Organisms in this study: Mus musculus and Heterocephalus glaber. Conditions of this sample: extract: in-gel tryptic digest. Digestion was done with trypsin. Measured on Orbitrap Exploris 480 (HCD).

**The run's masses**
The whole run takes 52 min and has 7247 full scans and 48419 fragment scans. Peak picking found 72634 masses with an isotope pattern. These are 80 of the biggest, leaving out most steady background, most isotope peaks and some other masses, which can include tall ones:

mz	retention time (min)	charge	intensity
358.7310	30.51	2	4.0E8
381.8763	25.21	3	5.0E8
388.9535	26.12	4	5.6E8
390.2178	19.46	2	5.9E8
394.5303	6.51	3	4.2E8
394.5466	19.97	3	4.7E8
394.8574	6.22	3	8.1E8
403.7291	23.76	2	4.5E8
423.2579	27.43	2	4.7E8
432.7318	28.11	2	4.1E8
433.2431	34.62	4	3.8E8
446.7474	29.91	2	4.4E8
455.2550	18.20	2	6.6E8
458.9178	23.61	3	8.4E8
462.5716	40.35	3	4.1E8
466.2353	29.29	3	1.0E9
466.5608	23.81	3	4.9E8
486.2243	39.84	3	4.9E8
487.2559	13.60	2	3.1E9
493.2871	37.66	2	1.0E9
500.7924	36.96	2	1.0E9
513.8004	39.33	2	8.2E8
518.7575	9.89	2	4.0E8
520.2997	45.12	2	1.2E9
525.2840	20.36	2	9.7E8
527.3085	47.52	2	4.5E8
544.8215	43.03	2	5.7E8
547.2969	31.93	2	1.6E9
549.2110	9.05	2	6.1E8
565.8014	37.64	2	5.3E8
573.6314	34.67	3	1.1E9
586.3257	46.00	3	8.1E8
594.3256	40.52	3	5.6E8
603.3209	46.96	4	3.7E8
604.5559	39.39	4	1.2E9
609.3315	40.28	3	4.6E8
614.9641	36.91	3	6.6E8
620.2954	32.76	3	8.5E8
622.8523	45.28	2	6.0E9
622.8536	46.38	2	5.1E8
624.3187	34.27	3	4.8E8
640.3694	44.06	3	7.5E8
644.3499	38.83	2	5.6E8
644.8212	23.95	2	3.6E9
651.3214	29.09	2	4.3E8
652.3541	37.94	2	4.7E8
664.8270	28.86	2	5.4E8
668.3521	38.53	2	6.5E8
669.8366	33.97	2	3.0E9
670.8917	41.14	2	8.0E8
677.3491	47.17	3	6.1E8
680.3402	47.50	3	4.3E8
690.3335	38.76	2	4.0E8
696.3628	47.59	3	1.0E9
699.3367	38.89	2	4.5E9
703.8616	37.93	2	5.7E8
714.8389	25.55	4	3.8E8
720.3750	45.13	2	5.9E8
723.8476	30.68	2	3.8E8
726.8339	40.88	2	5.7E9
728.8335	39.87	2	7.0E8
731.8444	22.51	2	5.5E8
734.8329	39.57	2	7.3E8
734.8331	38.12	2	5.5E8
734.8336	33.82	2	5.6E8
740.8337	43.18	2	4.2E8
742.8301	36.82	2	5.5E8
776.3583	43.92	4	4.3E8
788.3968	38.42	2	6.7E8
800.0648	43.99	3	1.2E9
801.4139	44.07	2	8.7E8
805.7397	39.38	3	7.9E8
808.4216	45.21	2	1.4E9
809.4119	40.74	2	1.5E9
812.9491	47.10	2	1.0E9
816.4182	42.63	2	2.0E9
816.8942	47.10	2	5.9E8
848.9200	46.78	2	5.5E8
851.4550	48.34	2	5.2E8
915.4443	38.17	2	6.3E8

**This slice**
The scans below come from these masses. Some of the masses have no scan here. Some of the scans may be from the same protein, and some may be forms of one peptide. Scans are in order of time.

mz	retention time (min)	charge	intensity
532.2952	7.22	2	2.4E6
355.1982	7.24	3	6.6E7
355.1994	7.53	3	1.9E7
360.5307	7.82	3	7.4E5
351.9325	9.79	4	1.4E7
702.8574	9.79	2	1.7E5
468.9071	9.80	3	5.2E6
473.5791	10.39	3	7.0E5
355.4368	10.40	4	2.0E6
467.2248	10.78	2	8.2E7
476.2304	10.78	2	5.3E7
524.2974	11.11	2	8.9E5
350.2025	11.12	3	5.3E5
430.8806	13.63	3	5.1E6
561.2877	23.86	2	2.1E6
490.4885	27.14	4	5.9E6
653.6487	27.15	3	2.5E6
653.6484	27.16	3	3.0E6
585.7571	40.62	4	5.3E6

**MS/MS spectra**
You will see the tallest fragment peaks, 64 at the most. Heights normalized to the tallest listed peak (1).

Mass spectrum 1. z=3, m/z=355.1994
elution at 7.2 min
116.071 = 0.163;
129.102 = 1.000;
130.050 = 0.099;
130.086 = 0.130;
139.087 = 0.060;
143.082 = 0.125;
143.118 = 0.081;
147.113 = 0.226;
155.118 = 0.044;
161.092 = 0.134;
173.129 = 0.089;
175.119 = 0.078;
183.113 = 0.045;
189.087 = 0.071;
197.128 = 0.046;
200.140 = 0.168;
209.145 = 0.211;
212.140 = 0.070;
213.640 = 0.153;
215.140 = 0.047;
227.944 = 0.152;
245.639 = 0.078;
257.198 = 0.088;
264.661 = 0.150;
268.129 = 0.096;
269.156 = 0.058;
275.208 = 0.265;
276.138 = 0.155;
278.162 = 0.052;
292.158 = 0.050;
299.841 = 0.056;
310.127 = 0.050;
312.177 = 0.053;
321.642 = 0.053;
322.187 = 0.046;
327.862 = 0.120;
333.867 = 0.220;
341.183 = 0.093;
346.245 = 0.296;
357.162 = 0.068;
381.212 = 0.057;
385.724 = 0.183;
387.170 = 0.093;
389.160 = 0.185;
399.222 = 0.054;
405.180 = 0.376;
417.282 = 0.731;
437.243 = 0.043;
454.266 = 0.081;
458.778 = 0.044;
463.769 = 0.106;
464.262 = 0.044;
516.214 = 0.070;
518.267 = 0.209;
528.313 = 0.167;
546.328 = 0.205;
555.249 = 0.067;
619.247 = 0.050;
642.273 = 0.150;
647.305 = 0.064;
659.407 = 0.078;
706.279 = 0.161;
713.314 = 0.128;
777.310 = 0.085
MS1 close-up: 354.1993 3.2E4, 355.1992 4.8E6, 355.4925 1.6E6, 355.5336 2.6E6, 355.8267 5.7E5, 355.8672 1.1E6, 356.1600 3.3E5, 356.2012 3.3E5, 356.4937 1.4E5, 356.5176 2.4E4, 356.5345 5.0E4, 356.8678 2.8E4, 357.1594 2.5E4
Fragment ions: y1 at 147.11, y2 at 275.21, y3 at 346.25, y4 at 417.28, y4^2 at 209.15, y5 at 546.33, y6 at 659.41, y8^2 at 458.78, b2 at 276.14, b3 at 405.18, b4 at 518.27, b5 at 647.31, y1-18 at 129.10, y1-17 at 130.09, y2-18 at 257.20, y5-18 at 528.31, y5-18^2 at 264.66, y7-18^2 at 385.72, b2-64 at 212.14, b3-64 at 341.18, b3-18 at 387.17, b4-64 at 454.27, p-64^3 at 333.87, int AA at 143.08, int AK at 200.14
Hits: {"M[Oxidation]KELEAAKK": "firm, 99%"}
Protein: Protein kinase C and casein kinase substrate in neurons protein 1 (Pacsin1, Q61644, Mus musculus)

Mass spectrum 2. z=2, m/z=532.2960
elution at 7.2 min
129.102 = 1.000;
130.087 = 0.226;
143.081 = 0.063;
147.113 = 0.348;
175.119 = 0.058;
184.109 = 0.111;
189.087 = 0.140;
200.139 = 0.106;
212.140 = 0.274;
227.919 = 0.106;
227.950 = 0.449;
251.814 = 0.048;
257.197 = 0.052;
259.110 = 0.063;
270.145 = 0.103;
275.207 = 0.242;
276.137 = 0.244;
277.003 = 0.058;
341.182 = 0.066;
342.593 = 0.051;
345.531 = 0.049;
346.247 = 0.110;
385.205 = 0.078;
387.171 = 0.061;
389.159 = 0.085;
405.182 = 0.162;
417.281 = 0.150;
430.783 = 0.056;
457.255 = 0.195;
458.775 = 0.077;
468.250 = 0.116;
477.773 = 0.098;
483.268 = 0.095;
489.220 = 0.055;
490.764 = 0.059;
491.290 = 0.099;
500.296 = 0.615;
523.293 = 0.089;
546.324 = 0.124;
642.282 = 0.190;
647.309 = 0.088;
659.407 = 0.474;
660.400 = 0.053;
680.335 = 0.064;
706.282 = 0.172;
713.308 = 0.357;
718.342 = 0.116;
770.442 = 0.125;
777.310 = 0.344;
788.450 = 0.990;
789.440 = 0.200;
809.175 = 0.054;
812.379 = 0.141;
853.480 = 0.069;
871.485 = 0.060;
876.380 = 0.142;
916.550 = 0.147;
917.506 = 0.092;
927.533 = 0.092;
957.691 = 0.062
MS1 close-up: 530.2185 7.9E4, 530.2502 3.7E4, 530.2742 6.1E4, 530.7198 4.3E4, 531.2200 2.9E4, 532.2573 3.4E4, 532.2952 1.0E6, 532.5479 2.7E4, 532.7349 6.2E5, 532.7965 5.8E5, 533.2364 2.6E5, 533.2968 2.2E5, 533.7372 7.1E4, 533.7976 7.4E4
The same neutral mass as scan 1, at another charge and at about the same time. Shared peaks include scan 1's b5, y1, y2, y3, y4, y5, y6 and y8^2.
Fragment ions: y1 at 147.11, y2 at 275.21, y3 at 346.25, y4 at 417.28, y5 at 546.32, y6 at 659.41, y7 at 788.45, y8 at 916.55, y8^2 at 458.78, b2 at 276.14, b3 at 405.18, b5 at 647.31, b6 at 718.34, y1-18 at 129.10, y1-17 at 130.09, y2-18 at 257.20, y7-18 at 770.44, b2-64 at 212.14, b2-17 at 259.11, b3-64 at 341.18, b3-18 at 387.17, b8-64 at 853.48, p-64^2 at 500.30, p-18^2 at 523.29, int LEAA at 385.21
Hits: {"M[Oxidation]KELEAAKK": "firm, 99%"}
Protein: Protein kinase C and casein kinase substrate in neurons protein 1 (Pacsin1, Q61644, Mus musculus)

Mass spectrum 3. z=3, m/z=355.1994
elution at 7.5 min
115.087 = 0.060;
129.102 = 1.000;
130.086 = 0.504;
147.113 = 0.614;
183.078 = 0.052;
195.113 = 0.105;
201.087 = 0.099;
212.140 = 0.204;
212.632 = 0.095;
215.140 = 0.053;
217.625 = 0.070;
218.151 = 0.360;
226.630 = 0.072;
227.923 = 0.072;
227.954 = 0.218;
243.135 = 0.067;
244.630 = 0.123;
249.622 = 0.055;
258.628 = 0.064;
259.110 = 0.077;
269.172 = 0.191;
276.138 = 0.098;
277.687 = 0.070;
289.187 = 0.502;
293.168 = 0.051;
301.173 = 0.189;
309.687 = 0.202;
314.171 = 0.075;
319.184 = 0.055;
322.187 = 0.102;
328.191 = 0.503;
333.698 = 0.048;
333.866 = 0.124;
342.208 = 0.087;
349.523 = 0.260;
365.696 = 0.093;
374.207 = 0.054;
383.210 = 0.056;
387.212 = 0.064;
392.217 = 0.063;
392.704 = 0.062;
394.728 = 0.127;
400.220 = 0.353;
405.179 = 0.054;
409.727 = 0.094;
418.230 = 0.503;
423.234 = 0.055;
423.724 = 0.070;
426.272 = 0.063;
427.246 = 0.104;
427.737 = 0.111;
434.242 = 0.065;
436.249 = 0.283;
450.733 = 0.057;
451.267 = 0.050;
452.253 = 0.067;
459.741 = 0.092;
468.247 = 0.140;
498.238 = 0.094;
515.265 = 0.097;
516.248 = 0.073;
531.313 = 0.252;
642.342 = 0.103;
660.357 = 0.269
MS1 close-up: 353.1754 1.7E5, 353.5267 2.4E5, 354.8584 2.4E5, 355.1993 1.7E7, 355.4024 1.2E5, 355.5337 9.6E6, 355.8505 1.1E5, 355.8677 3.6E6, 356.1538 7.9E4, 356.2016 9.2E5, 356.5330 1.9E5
Fragment ions: y1 at 147.11, y2 at 218.15, y3 at 289.19, y4 at 418.23, y5 at 531.31, y6 at 660.36, y7^2 at 394.73, y8^2 at 468.25, b2 at 276.14, b7^2 at 423.72, y1-18 at 129.10, y1-17 at 130.09, y4-18 at 400.22, y6-18 at 642.34, y8-64^2 at 436.25, b2-64 at 212.14, b2-17 at 259.11, b4-18 at 515.27, b4-17 at 516.25, b4-17^2 at 258.63, b8-17^2 at 450.73, p-64^3 at 333.87, p-17^3 at 349.52, int EA-18 at 183.08, int EA at 201.09, int EL-28 at 215.14, int EL at 243.14, int LEA at 314.17, int M[Oxidation]KE at 405.18
Hits: {"KM[Oxidation]KELEAAK": "firm, 99%"}
Protein: Protein kinase C and casein kinase substrate in neurons protein 1 (Pacsin1, Q61644, Mus musculus)

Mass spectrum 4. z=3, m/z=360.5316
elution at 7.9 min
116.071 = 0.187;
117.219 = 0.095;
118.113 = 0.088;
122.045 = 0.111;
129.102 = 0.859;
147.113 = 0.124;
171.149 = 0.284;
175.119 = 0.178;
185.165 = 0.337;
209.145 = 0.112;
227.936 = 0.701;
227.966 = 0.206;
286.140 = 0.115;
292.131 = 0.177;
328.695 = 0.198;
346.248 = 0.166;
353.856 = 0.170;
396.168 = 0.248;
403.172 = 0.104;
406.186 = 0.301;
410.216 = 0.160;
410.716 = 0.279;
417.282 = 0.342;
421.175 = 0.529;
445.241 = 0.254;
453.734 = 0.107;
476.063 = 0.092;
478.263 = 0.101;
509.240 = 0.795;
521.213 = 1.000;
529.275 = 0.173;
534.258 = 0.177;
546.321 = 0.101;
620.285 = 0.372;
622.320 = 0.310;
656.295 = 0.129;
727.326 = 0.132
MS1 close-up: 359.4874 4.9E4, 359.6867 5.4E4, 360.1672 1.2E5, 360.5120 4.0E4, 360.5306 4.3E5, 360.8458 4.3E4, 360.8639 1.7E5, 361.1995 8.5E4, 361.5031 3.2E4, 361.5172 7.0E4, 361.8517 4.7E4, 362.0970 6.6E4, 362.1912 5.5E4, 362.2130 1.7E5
Against scan 2, this peptide measures about 16.00 Da heavier. The peaks in common include scan 2's y1, y3, y4 and y5. Moved by the same mass: scan 2's b2 to 292.13, b3 to 421.18.
Fragment ions: y1 at 147.11, y3 at 346.25, y4 at 417.28, y4^2 at 209.15, y5 at 546.32, b2 at 292.13, b3 at 421.18, b4 at 534.26, y1-18 at 129.10, b3-18 at 403.17
Hits: {"M[Dioxidation]KELEAAKK": "good, 90%"}
Protein: Protein kinase C and casein kinase substrate in neurons protein 1 (Pacsin1, Q61644, Mus musculus)

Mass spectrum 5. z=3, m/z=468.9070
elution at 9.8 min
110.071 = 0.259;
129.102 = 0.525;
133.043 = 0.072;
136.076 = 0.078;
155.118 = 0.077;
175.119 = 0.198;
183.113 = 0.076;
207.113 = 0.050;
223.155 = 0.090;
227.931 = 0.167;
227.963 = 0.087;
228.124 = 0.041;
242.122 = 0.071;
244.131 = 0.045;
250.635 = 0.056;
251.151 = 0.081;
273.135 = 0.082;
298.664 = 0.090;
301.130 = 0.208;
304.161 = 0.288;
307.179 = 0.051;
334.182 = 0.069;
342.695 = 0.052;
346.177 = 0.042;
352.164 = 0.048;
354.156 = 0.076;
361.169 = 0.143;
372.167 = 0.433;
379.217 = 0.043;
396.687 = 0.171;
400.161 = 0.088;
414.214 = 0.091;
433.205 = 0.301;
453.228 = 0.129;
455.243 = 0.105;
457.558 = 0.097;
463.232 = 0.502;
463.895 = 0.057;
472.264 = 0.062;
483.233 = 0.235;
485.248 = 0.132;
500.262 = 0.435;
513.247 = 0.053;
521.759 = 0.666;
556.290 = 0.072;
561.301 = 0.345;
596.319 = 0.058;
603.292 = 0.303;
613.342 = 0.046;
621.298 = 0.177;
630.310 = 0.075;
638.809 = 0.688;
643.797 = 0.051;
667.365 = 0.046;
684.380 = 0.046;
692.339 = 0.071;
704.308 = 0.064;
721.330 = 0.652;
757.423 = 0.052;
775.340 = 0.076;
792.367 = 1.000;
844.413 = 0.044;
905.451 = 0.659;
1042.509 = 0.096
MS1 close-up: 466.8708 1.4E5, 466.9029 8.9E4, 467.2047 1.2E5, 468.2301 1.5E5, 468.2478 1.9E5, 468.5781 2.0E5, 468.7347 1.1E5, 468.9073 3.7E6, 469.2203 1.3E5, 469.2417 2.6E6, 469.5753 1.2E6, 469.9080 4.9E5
Fragment ions: y1 at 175.12, y2 at 304.16, y3 at 433.21, y4 at 561.30, y5 at 721.33, y5^2 at 361.17, y6 at 792.37, y6^2 at 396.69, y7 at 905.45, y7^2 at 453.23, y8 at 1042.51, y8^2 at 521.76, y9^2 at 603.29, y10^2 at 638.81, b4 at 500.26, b4^2 at 250.64, b5 at 613.34, b5^2 at 307.18, b6 at 684.38, b6^2 at 342.70, b7 at 844.41, y5-17 at 704.31, y5-18^2 at 352.16, y6-17 at 775.34, y8-17^2 at 513.25, b2-17 at 183.11, b3-17 at 346.18, b4-17 at 483.23, b4-17^2 at 242.12, b5-17 at 596.32, b5-17^2 at 298.66, b6-17^2 at 334.18, a4 at 472.26, p-17^3 at 463.23, int HL-28 at 223.16, int HL at 251.15, int YH-28 at 273.14, int YH at 301.13, int AYH at 372.17, int YHL at 414.21, int AYHL at 485.25, immonium H at 110.07, immonium C(cam) at 133.04, immonium Y at 136.08
Hits: {"KAYHLAC[Carbamidomethyl]KEER": "firm, 99%"}
Protein: Protein kinase C and casein kinase substrate in neurons protein 1 (Pacsin1, Q61644, Mus musculus)

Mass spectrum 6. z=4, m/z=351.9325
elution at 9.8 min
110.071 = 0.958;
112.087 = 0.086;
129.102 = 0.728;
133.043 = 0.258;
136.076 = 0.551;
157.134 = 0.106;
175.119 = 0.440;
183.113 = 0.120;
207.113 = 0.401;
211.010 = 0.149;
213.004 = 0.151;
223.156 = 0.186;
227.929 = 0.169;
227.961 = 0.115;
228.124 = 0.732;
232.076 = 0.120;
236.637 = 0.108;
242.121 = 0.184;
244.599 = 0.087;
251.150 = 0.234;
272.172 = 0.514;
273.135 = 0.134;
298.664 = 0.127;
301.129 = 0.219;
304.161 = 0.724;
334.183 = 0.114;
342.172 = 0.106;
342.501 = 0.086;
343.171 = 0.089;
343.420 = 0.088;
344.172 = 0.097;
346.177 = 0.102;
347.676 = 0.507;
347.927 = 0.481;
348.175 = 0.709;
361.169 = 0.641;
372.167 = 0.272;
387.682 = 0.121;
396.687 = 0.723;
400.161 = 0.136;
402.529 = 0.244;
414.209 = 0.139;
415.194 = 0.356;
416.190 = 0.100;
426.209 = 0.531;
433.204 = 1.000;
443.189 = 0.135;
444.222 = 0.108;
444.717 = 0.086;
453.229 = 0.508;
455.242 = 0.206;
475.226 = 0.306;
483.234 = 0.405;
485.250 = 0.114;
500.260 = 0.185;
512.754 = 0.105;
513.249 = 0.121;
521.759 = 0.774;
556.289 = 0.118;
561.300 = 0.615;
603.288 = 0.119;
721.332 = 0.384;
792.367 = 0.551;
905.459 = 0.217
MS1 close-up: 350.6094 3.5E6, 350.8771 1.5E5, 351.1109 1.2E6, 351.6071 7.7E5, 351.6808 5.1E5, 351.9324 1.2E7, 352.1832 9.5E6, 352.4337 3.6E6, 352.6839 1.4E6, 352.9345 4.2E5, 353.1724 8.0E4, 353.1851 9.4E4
The same neutral mass as scan 5, at another charge and at about the same time. Shared peaks include scan 5's y5, y5^2, y6, y6^2, y7, y7^2, y8^2 and y9^2.
Fragment ions: y1 at 175.12, y2 at 304.16, y3 at 433.20, y4 at 561.30, y5 at 721.33, y5^2 at 361.17, y6 at 792.37, y6^2 at 396.69, y7 at 905.46, y7^2 at 453.23, y8^2 at 521.76, y8^3 at 348.18, y9^2 at 603.29, y9^3 at 402.53, y10^3 at 426.21, b4 at 500.26, y3-18 at 415.19, y6-18^2 at 387.68, y7-18^2 at 444.22, y7-17^2 at 444.72, y8-18^2 at 512.75, y8-17^2 at 513.25, b2-17 at 183.11, b3-17 at 346.18, b4-17 at 483.23, b4-17^2 at 242.12, b5-17^2 at 298.66, b6-17^2 at 334.18, p-17^4 at 347.68, int HL-28 at 223.16, int AC[Carbamidomethyl] at 232.08, int HL at 251.15, int YH-28 at 273.14, int YH at 301.13, int AYH at 372.17, int AYHL at 485.25, immonium H at 110.07, immonium R-17 at 112.09, immonium C(cam) at 133.04, immonium Y at 136.08, p-17^4 iso1 at 347.93
Hits: {"KAYHLAC[Carbamidomethyl]KEER": "firm, 99%"}
Protein: Protein kinase C and casein kinase substrate in neurons protein 1 (Pacsin1, Q61644, Mus musculus)

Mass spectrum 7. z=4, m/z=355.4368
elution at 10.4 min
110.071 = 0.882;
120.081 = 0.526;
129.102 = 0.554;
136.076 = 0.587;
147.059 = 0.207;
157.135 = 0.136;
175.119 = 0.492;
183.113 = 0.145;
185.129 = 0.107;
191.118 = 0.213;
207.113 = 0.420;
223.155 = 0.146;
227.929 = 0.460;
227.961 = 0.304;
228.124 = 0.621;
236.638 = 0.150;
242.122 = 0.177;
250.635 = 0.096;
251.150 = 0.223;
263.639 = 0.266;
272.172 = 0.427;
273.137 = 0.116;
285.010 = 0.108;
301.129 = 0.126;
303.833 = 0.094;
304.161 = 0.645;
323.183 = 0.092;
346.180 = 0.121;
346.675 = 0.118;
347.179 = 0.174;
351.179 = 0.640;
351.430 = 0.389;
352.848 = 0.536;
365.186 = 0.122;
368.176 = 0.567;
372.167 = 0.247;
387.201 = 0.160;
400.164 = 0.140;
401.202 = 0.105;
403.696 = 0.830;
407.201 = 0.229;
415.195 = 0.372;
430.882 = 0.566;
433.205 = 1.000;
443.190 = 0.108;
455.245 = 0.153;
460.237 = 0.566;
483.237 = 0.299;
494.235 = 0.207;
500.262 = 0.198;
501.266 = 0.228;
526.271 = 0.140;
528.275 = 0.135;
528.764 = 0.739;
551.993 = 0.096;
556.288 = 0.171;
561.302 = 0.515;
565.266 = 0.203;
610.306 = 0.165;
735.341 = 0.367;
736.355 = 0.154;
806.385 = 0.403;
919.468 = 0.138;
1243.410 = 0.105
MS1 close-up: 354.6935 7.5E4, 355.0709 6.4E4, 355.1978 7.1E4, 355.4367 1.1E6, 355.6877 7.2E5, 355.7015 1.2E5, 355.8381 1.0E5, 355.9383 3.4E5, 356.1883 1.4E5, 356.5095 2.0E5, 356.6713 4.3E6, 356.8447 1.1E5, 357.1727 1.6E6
Against scan 6, the neutral mass is about 14.02 Da heavier. Shared peaks include scan 6's b4, y1, y2, y3 and y4. Moved by the same mass, divided by the ion's charge: scan 6's y5 to 735.34, y5^2 to 368.18, y6 to 806.39, y6^2 to 403.70, y7 to 919.47.
Fragment ions: y1 at 175.12, y2 at 304.16, y3 at 433.21, y4 at 561.30, y5 at 735.34, y5^2 at 368.18, y6 at 806.39, y6^2 at 403.70, y7 at 919.47, y7^2 at 460.24, y8^2 at 528.76, y8^3 at 352.85, y9^2 at 610.31, y9^3 at 407.20, y10^3 at 430.88, b4 at 500.26, b4^2 at 250.64, y3-18 at 415.20, b2-17 at 183.11, b3-17 at 346.18, b4-17 at 483.24, b4-17^2 at 242.12, p-17^4 at 351.18, int LA-28 at 157.14, int LA at 185.13, int HL-28 at 223.16, int HL at 251.15, int YH-28 at 273.14, int YH at 301.13, int AYH at 372.17, immonium H at 110.07, immonium Y at 136.08, p-17^4 iso1 at 351.43
Hits: {"KAYHLAC[Propionamide]KEER": "good, 90%"}
Protein: Protein kinase C and casein kinase substrate in neurons protein 1 (Pacsin1, Q61644, Mus musculus)

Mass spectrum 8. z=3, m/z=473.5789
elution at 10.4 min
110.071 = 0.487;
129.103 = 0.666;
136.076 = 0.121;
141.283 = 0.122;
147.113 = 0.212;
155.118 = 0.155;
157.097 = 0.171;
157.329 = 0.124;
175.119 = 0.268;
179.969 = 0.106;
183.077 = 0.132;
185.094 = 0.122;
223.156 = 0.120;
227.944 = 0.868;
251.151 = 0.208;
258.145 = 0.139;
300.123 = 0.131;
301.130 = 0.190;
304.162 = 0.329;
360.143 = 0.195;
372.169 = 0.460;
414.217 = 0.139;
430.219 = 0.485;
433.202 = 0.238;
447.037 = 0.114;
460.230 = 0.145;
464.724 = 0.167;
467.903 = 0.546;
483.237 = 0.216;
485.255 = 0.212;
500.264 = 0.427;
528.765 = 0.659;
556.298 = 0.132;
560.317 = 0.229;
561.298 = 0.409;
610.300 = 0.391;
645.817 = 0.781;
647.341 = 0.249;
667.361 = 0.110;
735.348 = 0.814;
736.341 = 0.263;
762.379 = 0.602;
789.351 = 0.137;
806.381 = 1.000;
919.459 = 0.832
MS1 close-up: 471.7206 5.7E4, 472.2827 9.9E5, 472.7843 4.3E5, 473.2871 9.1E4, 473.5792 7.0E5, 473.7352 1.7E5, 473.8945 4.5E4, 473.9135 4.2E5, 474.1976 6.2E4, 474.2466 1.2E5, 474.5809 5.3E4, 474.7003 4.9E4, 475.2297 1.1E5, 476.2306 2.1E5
Same neutral mass as scan 7, in a different charge state and at about the same time. Recurring here: that scan's y3, y4, y5, y6, y7, y7^2, y8^2 and y9^2.
Fragment ions: y1 at 175.12, y2 at 304.16, y3 at 433.20, y4 at 561.30, y5 at 735.35, y6 at 806.38, y7 at 919.46, y7^2 at 460.23, y8^2 at 528.77, y9^2 at 610.30, y10^2 at 645.82, b4 at 500.26, y6-17 at 789.35, b4-17 at 483.24, b6-17 at 667.36, b8-17^2 at 485.26, p-17^3 at 467.90, int HL-28 at 223.16, int HL at 251.15, int KE at 258.15, int YH at 301.13, int AYH at 372.17, int YHL at 414.22, immonium H at 110.07, immonium Y at 136.08
Hits: {"KAYHLAC[Propionamide]KEER": "good, 90%"}
Protein: Protein kinase C and casein kinase substrate in neurons protein 1 (Pacsin1, Q61644, Mus musculus)

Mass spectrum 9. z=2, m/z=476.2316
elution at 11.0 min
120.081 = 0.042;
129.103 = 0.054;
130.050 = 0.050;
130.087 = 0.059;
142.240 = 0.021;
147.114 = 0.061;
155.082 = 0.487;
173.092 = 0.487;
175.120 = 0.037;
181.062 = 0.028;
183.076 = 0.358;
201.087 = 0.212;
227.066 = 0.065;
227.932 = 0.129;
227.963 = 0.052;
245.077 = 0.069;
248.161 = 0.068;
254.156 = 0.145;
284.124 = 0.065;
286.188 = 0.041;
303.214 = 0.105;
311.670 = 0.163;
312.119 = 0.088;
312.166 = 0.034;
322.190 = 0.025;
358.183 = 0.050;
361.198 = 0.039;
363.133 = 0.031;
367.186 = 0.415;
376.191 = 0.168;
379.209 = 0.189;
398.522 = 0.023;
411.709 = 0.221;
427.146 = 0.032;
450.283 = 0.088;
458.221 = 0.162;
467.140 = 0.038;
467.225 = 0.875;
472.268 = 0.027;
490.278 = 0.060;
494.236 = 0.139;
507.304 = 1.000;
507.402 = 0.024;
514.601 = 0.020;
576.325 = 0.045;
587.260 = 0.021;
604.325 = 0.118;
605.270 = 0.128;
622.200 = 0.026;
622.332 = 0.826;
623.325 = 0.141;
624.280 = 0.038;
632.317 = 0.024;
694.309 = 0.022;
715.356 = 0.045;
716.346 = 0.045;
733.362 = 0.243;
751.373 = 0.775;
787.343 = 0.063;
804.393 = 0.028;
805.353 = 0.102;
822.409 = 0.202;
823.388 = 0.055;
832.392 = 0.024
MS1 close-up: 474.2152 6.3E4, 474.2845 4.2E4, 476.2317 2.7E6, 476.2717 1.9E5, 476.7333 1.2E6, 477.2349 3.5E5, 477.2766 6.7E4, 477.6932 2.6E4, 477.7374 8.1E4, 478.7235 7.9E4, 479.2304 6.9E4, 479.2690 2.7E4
Fragment ions: y1 at 147.11, y2 at 303.21, y3 at 450.28, y4 at 507.30, y4^2 at 254.16, y5 at 622.33, y5^2 at 311.67, y6 at 751.37, y6^2 at 376.19, y7 at 822.41, y7^2 at 411.71, b2 at 201.09, b7 at 805.35, y1-18 at 129.10, y1-17 at 130.09, y2-17 at 286.19, y4-17 at 490.28, y5-18 at 604.33, y6-18 at 733.36, y6-18^2 at 367.19, b2-18 at 183.08, b3-18 at 312.12, b4-18 at 427.15, b7-18 at 787.34, a2 at 173.09, p-18^2 at 467.23, int ED-18 at 227.07, int ED at 245.08, int GFR at 361.20, immonium F at 120.08
Hits: {"EAEDGFRK": "firm, 99%"}
Protein: Protein kinase C and casein kinase substrate in neurons protein 1 (Pacsin1, Q61644, Mus musculus) (or a close relative)

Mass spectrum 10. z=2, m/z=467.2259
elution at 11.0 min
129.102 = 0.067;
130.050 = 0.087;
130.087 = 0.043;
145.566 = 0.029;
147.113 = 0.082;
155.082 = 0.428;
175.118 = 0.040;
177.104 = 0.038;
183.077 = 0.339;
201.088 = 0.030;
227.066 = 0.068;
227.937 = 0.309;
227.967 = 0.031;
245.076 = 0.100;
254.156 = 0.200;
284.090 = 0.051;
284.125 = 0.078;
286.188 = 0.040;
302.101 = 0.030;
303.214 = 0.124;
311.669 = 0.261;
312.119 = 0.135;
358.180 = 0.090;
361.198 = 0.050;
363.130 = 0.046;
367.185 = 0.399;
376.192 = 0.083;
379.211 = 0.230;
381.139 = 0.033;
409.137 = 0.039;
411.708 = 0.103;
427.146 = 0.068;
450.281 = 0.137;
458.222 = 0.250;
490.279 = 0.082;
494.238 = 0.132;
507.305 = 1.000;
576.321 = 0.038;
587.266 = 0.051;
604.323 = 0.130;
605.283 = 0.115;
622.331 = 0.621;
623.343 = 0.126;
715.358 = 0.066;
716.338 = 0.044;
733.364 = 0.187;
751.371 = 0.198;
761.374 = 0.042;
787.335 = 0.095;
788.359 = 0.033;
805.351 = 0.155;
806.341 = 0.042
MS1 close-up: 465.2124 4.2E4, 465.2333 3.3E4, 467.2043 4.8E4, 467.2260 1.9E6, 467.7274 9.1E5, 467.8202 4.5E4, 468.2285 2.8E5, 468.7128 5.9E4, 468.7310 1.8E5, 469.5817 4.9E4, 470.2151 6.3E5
Fragment ions: nothing assigned
Hits: not identified

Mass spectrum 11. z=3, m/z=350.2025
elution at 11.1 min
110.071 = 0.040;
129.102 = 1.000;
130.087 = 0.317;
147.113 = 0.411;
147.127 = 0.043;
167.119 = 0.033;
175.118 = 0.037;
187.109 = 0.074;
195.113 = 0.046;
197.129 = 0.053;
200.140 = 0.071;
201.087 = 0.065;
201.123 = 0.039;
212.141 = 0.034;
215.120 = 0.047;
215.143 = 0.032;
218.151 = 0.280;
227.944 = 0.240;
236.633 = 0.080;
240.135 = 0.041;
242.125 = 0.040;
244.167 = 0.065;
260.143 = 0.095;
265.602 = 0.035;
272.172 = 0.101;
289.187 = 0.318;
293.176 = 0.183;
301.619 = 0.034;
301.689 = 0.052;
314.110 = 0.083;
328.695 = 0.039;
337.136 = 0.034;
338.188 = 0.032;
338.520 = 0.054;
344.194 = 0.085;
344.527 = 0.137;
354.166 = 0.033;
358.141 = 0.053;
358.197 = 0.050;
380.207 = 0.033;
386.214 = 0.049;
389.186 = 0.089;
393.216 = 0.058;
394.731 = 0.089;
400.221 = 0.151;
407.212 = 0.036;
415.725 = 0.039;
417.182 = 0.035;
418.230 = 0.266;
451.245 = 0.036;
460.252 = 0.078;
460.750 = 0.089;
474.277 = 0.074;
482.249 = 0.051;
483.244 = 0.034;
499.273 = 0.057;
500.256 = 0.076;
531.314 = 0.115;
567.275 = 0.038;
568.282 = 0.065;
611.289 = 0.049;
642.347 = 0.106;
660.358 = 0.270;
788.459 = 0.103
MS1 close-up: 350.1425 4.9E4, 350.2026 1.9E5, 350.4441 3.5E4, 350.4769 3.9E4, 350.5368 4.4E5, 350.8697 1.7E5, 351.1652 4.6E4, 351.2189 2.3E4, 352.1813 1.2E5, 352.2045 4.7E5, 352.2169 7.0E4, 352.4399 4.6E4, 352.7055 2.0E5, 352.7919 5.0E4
Fragment ions: y1 at 147.11, y2 at 218.15, y3 at 289.19, y4 at 418.23, y5 at 531.31, y6 at 660.36, y7 at 788.46, y7^2 at 394.73, y8^2 at 460.25, b2 at 260.14, b6^2 at 380.21, b7^2 at 415.73, b8^2 at 451.25, y1-18 at 129.10, y1-17 at 130.09, y2-18 at 200.14, y2-17 at 201.12, y4-18 at 400.22, y6-18 at 642.35, y7-17^2 at 386.21, b4-18 at 499.27, b4-17 at 500.26, b7-17^2 at 407.21, p-17^3 at 344.19, int EA at 201.09, int MKE at 389.19, p-17^3 iso1 at 344.53, y8^2 iso1 at 460.75
Hits: {"KMKELEAAK with an M+1 precursor": "firm, 99%"}
Protein: Protein kinase C and casein kinase substrate in neurons protein 1 (Pacsin1, Q61644, Mus musculus)

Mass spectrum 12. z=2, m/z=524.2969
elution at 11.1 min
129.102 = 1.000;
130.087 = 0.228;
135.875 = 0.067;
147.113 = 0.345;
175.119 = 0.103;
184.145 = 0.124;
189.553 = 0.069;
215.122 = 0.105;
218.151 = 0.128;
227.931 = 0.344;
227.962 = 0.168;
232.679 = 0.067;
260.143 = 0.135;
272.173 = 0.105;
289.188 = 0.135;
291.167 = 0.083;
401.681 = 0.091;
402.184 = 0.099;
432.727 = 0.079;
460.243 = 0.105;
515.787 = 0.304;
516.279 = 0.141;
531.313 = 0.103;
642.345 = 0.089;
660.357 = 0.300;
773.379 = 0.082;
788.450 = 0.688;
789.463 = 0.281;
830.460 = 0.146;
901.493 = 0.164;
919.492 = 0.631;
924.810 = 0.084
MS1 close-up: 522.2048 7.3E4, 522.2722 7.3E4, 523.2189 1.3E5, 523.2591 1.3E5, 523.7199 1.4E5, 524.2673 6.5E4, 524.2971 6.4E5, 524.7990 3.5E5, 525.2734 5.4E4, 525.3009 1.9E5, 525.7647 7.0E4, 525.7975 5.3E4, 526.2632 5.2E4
Relative to scan 3, this peptide measures about 16.00 Da lighter. The peaks in common include that scan's y1, y2, y3, y5 and y6. Moved by the same mass, divided by the ion's charge: scan 3's b2 to 260.14, y8^2 to 460.24.
Fragment ions: y1 at 147.11, y2 at 218.15, y3 at 289.19, y5 at 531.31, y6 at 660.36, y7 at 788.45, y8 at 919.49, y8^2 at 460.24, b2 at 260.14, b7 at 830.46, b8 at 901.49, y1-18 at 129.10, y1-17 at 130.09, y6-18 at 642.35, p-17^2 at 515.79
Hits: {"KMKELEAAK": "firm, 99%"}
Protein: Protein kinase C and casein kinase substrate in neurons protein 1 (Pacsin1, Q61644, Mus musculus)

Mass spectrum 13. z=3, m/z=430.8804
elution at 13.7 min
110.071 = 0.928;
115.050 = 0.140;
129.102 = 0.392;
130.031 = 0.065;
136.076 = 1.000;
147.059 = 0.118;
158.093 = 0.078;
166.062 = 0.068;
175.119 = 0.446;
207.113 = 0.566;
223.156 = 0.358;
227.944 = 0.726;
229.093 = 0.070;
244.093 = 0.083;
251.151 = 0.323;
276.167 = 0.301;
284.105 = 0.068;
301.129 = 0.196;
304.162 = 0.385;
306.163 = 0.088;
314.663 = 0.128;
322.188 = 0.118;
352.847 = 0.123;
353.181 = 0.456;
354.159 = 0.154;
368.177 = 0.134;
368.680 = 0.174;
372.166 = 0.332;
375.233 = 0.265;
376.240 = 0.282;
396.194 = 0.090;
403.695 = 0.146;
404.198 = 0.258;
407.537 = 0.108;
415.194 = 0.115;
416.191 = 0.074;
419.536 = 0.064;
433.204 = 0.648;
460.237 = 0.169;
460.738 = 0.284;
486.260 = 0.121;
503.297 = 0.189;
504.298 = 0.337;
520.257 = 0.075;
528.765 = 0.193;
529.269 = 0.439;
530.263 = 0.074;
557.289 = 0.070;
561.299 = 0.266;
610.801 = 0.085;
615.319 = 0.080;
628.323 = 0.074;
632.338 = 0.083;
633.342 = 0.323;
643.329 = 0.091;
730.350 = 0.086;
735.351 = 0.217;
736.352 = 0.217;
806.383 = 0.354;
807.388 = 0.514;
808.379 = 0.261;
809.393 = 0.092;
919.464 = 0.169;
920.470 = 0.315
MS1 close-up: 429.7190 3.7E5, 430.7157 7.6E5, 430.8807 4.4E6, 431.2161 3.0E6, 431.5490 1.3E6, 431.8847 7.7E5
Compared with scan 8, this peptide measures about 128.10 Da lighter. Shared peaks include that scan's y2, y3, y4, y5, y6, y7, y7^2 and y8^2. Shifted by that mass: that scan's b4 to 372.17 (b3 here).
Fragment ions: y1 at 175.12, y2 at 304.16, y3 at 433.20, y4 at 561.30, y5 at 735.35, y5^2 at 368.18, y6 at 806.38, y6^2 at 403.70, y7 at 919.46, y7^2 at 460.24, y8^2 at 528.77, y8^3 at 352.85, b3 at 372.17, y1-17 at 158.09, y3-18 at 415.19, y8-17^2 at 520.26, b3-18 at 354.16, a2 at 207.11, int HL-28 at 223.16, int HL at 251.15, int YH at 301.13, int HLA at 322.19, immonium H at 110.07, immonium Y at 136.08
Hits: {"AYHLAC[Propionamide]KEER": "fair, 75%"}
Protein: Protein kinase C and casein kinase substrate in neurons protein 1 (Pacsin1, Q61644, Mus musculus), if the peptide is right

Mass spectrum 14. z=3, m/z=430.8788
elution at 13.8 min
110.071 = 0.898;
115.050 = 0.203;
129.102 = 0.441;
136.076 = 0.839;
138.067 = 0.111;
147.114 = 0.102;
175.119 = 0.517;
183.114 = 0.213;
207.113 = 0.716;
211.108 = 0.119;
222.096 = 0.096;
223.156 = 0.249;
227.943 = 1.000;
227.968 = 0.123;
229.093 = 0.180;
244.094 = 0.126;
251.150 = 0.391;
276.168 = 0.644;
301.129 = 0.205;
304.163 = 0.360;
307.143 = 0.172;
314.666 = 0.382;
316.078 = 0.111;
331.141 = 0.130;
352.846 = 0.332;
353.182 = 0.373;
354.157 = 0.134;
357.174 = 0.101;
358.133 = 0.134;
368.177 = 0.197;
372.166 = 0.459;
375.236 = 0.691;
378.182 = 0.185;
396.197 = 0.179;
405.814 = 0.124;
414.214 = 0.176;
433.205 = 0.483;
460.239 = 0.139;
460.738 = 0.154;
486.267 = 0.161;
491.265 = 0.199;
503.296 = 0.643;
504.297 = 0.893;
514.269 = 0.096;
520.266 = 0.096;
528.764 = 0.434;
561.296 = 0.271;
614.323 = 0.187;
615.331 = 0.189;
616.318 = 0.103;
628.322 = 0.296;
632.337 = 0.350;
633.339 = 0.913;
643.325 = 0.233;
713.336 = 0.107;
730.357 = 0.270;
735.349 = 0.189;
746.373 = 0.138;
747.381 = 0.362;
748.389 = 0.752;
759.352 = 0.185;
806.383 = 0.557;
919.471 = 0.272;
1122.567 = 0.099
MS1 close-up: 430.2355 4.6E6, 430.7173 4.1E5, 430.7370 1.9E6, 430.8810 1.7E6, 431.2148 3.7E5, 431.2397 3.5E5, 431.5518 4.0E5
Relative to scan 8, the neutral mass is about 128.10 Da lighter. Shared peaks include scan 8's y2, y3, y4, y5, y6, y7, y7^2 and y8^2. Moved by the same mass: that scan's b4 to 372.17 (b3 here).
Fragment ions: y1 at 175.12, y2 at 304.16, y3 at 433.21, y4 at 561.30, y5 at 735.35, y5^2 at 368.18, y6 at 806.38, y7 at 919.47, y7^2 at 460.24, y8^2 at 528.76, y8^3 at 352.85, b3 at 372.17, b3-18 at 354.16, a2 at 207.11, int YHL at 414.21, immonium H at 110.07, immonium Y at 136.08, y8^3 iso1 at 353.18, y7^2 iso1 at 460.74
Hits: {"AYHLAC[Propionamide]KEER": "fair, 75%"}
Protein: Protein kinase C and casein kinase substrate in neurons protein 1 (Pacsin1, Q61644, Mus musculus), if the peptide is right

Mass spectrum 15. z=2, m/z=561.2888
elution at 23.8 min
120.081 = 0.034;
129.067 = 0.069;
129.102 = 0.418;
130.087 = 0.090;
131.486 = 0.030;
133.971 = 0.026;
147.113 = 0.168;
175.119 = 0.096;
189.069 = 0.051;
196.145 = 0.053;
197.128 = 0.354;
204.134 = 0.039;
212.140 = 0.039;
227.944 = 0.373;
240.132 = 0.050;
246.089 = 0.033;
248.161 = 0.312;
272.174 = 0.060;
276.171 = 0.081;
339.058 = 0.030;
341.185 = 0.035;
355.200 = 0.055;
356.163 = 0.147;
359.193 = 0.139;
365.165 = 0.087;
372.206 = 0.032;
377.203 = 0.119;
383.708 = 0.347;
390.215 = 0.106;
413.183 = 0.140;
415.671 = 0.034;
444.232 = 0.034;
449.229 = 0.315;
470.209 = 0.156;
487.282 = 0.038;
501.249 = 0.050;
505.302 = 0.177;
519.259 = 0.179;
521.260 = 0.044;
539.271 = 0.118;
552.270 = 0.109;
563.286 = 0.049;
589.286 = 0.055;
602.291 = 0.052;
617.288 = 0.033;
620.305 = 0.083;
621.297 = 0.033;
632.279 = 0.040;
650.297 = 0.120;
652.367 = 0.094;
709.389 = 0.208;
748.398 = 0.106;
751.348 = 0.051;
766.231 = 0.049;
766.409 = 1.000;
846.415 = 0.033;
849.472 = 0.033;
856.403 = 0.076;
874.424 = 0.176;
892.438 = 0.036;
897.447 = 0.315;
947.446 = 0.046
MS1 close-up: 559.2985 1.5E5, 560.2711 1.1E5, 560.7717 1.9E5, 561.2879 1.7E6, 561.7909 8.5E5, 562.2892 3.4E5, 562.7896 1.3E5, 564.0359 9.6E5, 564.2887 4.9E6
Fragment ions: y1 at 147.11, y2 at 248.16, y3 at 377.20, y4 at 505.30, y5 at 652.37, y6 at 709.39, y6^2 at 355.20, y7 at 766.41, y7^2 at 383.71, y8 at 897.45, y8^2 at 449.23, b3 at 356.16, b4 at 413.18, b5 at 470.21, b8 at 874.42, y1-18 at 129.10, y1-17 at 130.09, y3-18 at 359.19, y4-18 at 487.28, y7-18 at 748.40, b8-18 at 856.40, a2 at 197.13, a8 at 846.42, int MG at 189.07, int MGG at 246.09, int FK at 276.17, int GGFK at 390.22, immonium F at 120.08
Hits: {"[Gln->pyro-Glu]-QIMGGFKETK": "firm, 99%"}
Protein: Protein kinase C and casein kinase substrate in neurons protein 1 (Pacsin1, Q61644, Mus musculus)

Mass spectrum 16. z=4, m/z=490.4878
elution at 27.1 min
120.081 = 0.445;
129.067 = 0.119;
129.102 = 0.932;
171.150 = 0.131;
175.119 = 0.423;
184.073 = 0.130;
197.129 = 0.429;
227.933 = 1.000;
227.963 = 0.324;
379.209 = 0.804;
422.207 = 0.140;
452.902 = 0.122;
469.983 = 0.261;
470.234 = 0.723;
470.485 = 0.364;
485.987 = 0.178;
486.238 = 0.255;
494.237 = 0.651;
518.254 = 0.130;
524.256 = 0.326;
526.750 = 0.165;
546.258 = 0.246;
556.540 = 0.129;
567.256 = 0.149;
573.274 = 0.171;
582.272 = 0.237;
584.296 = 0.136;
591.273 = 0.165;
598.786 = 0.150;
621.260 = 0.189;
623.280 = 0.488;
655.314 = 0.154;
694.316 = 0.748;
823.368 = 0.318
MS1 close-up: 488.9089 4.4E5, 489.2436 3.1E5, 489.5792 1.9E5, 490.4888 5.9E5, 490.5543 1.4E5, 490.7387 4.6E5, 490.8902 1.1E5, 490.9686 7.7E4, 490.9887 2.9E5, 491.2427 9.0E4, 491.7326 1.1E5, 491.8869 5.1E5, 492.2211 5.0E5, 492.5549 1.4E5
Fragment ions: y1 at 175.12, y3 at 379.21, y4 at 494.24, y5 at 623.28, y6 at 694.32, y7 at 823.37, y9^2 at 526.75, y10^2 at 591.27, y11^2 at 655.31, y12^3 at 486.24, y14^3 at 524.26, y15^3 at 573.27, y10-18^2 at 582.27, p-18^4 at 485.99, immonium F at 120.08
Hits: {"QIM[Oxidation]GGFKETKEAEDGFR": "firm, 99%"}
Protein: Protein kinase C and casein kinase substrate in neurons protein 1 (Pacsin1, Q61644, Mus musculus)

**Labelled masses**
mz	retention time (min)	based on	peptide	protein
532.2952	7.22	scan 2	M[Oxidation]KELEAAKK	Pacsin1
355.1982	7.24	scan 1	M[Oxidation]KELEAAKK	Pacsin1
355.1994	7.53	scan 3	KM[Oxidation]KELEAAK	Pacsin1
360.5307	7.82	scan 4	M[Dioxidation]KELEAAKK	Pacsin1
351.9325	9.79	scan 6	KAYHLAC[Carbamidomethyl]KEER	Pacsin1
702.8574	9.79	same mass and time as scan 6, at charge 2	KAYHLAC[Carbamidomethyl]KEER	Pacsin1
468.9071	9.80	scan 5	KAYHLAC[Carbamidomethyl]KEER	Pacsin1
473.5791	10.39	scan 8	KAYHLAC[Propionamide]KEER	Pacsin1
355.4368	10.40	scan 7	KAYHLAC[Propionamide]KEER	Pacsin1
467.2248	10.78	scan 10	unlabelled	-
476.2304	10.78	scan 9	EAEDGFRK	Pacsin1 (or a close relative)
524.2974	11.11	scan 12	KMKELEAAK	Pacsin1
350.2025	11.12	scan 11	KMKELEAAK with an M+1 precursor	Pacsin1
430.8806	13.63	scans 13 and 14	AYHLAC[Propionamide]KEER (uncertain)	Pacsin1, if the peptide is right
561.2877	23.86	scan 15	[Gln->pyro-Glu]-QIMGGFKETK	Pacsin1
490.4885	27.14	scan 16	QIM[Oxidation]GGFKETKEAEDGFR	Pacsin1
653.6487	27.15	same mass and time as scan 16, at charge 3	QIM[Oxidation]GGFKETKEAEDGFR	Pacsin1
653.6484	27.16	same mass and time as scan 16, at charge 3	QIM[Oxidation]GGFKETKEAEDGFR	Pacsin1
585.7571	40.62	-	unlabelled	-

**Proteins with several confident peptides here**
- Scans 1, 2, 3, 4, 5, 6, 7, 8, 9, 11, 12, 15 and 16: 6 peptides of Protein kinase C and casein kinase substrate in neurons protein 1 (Pacsin1, Q61644, Mus musculus). These scans cover residues 121-138 and 146-165 of its 441 residues. 1 of the peptides could also come from a close relative. Scans 13 and 14 may belong here too.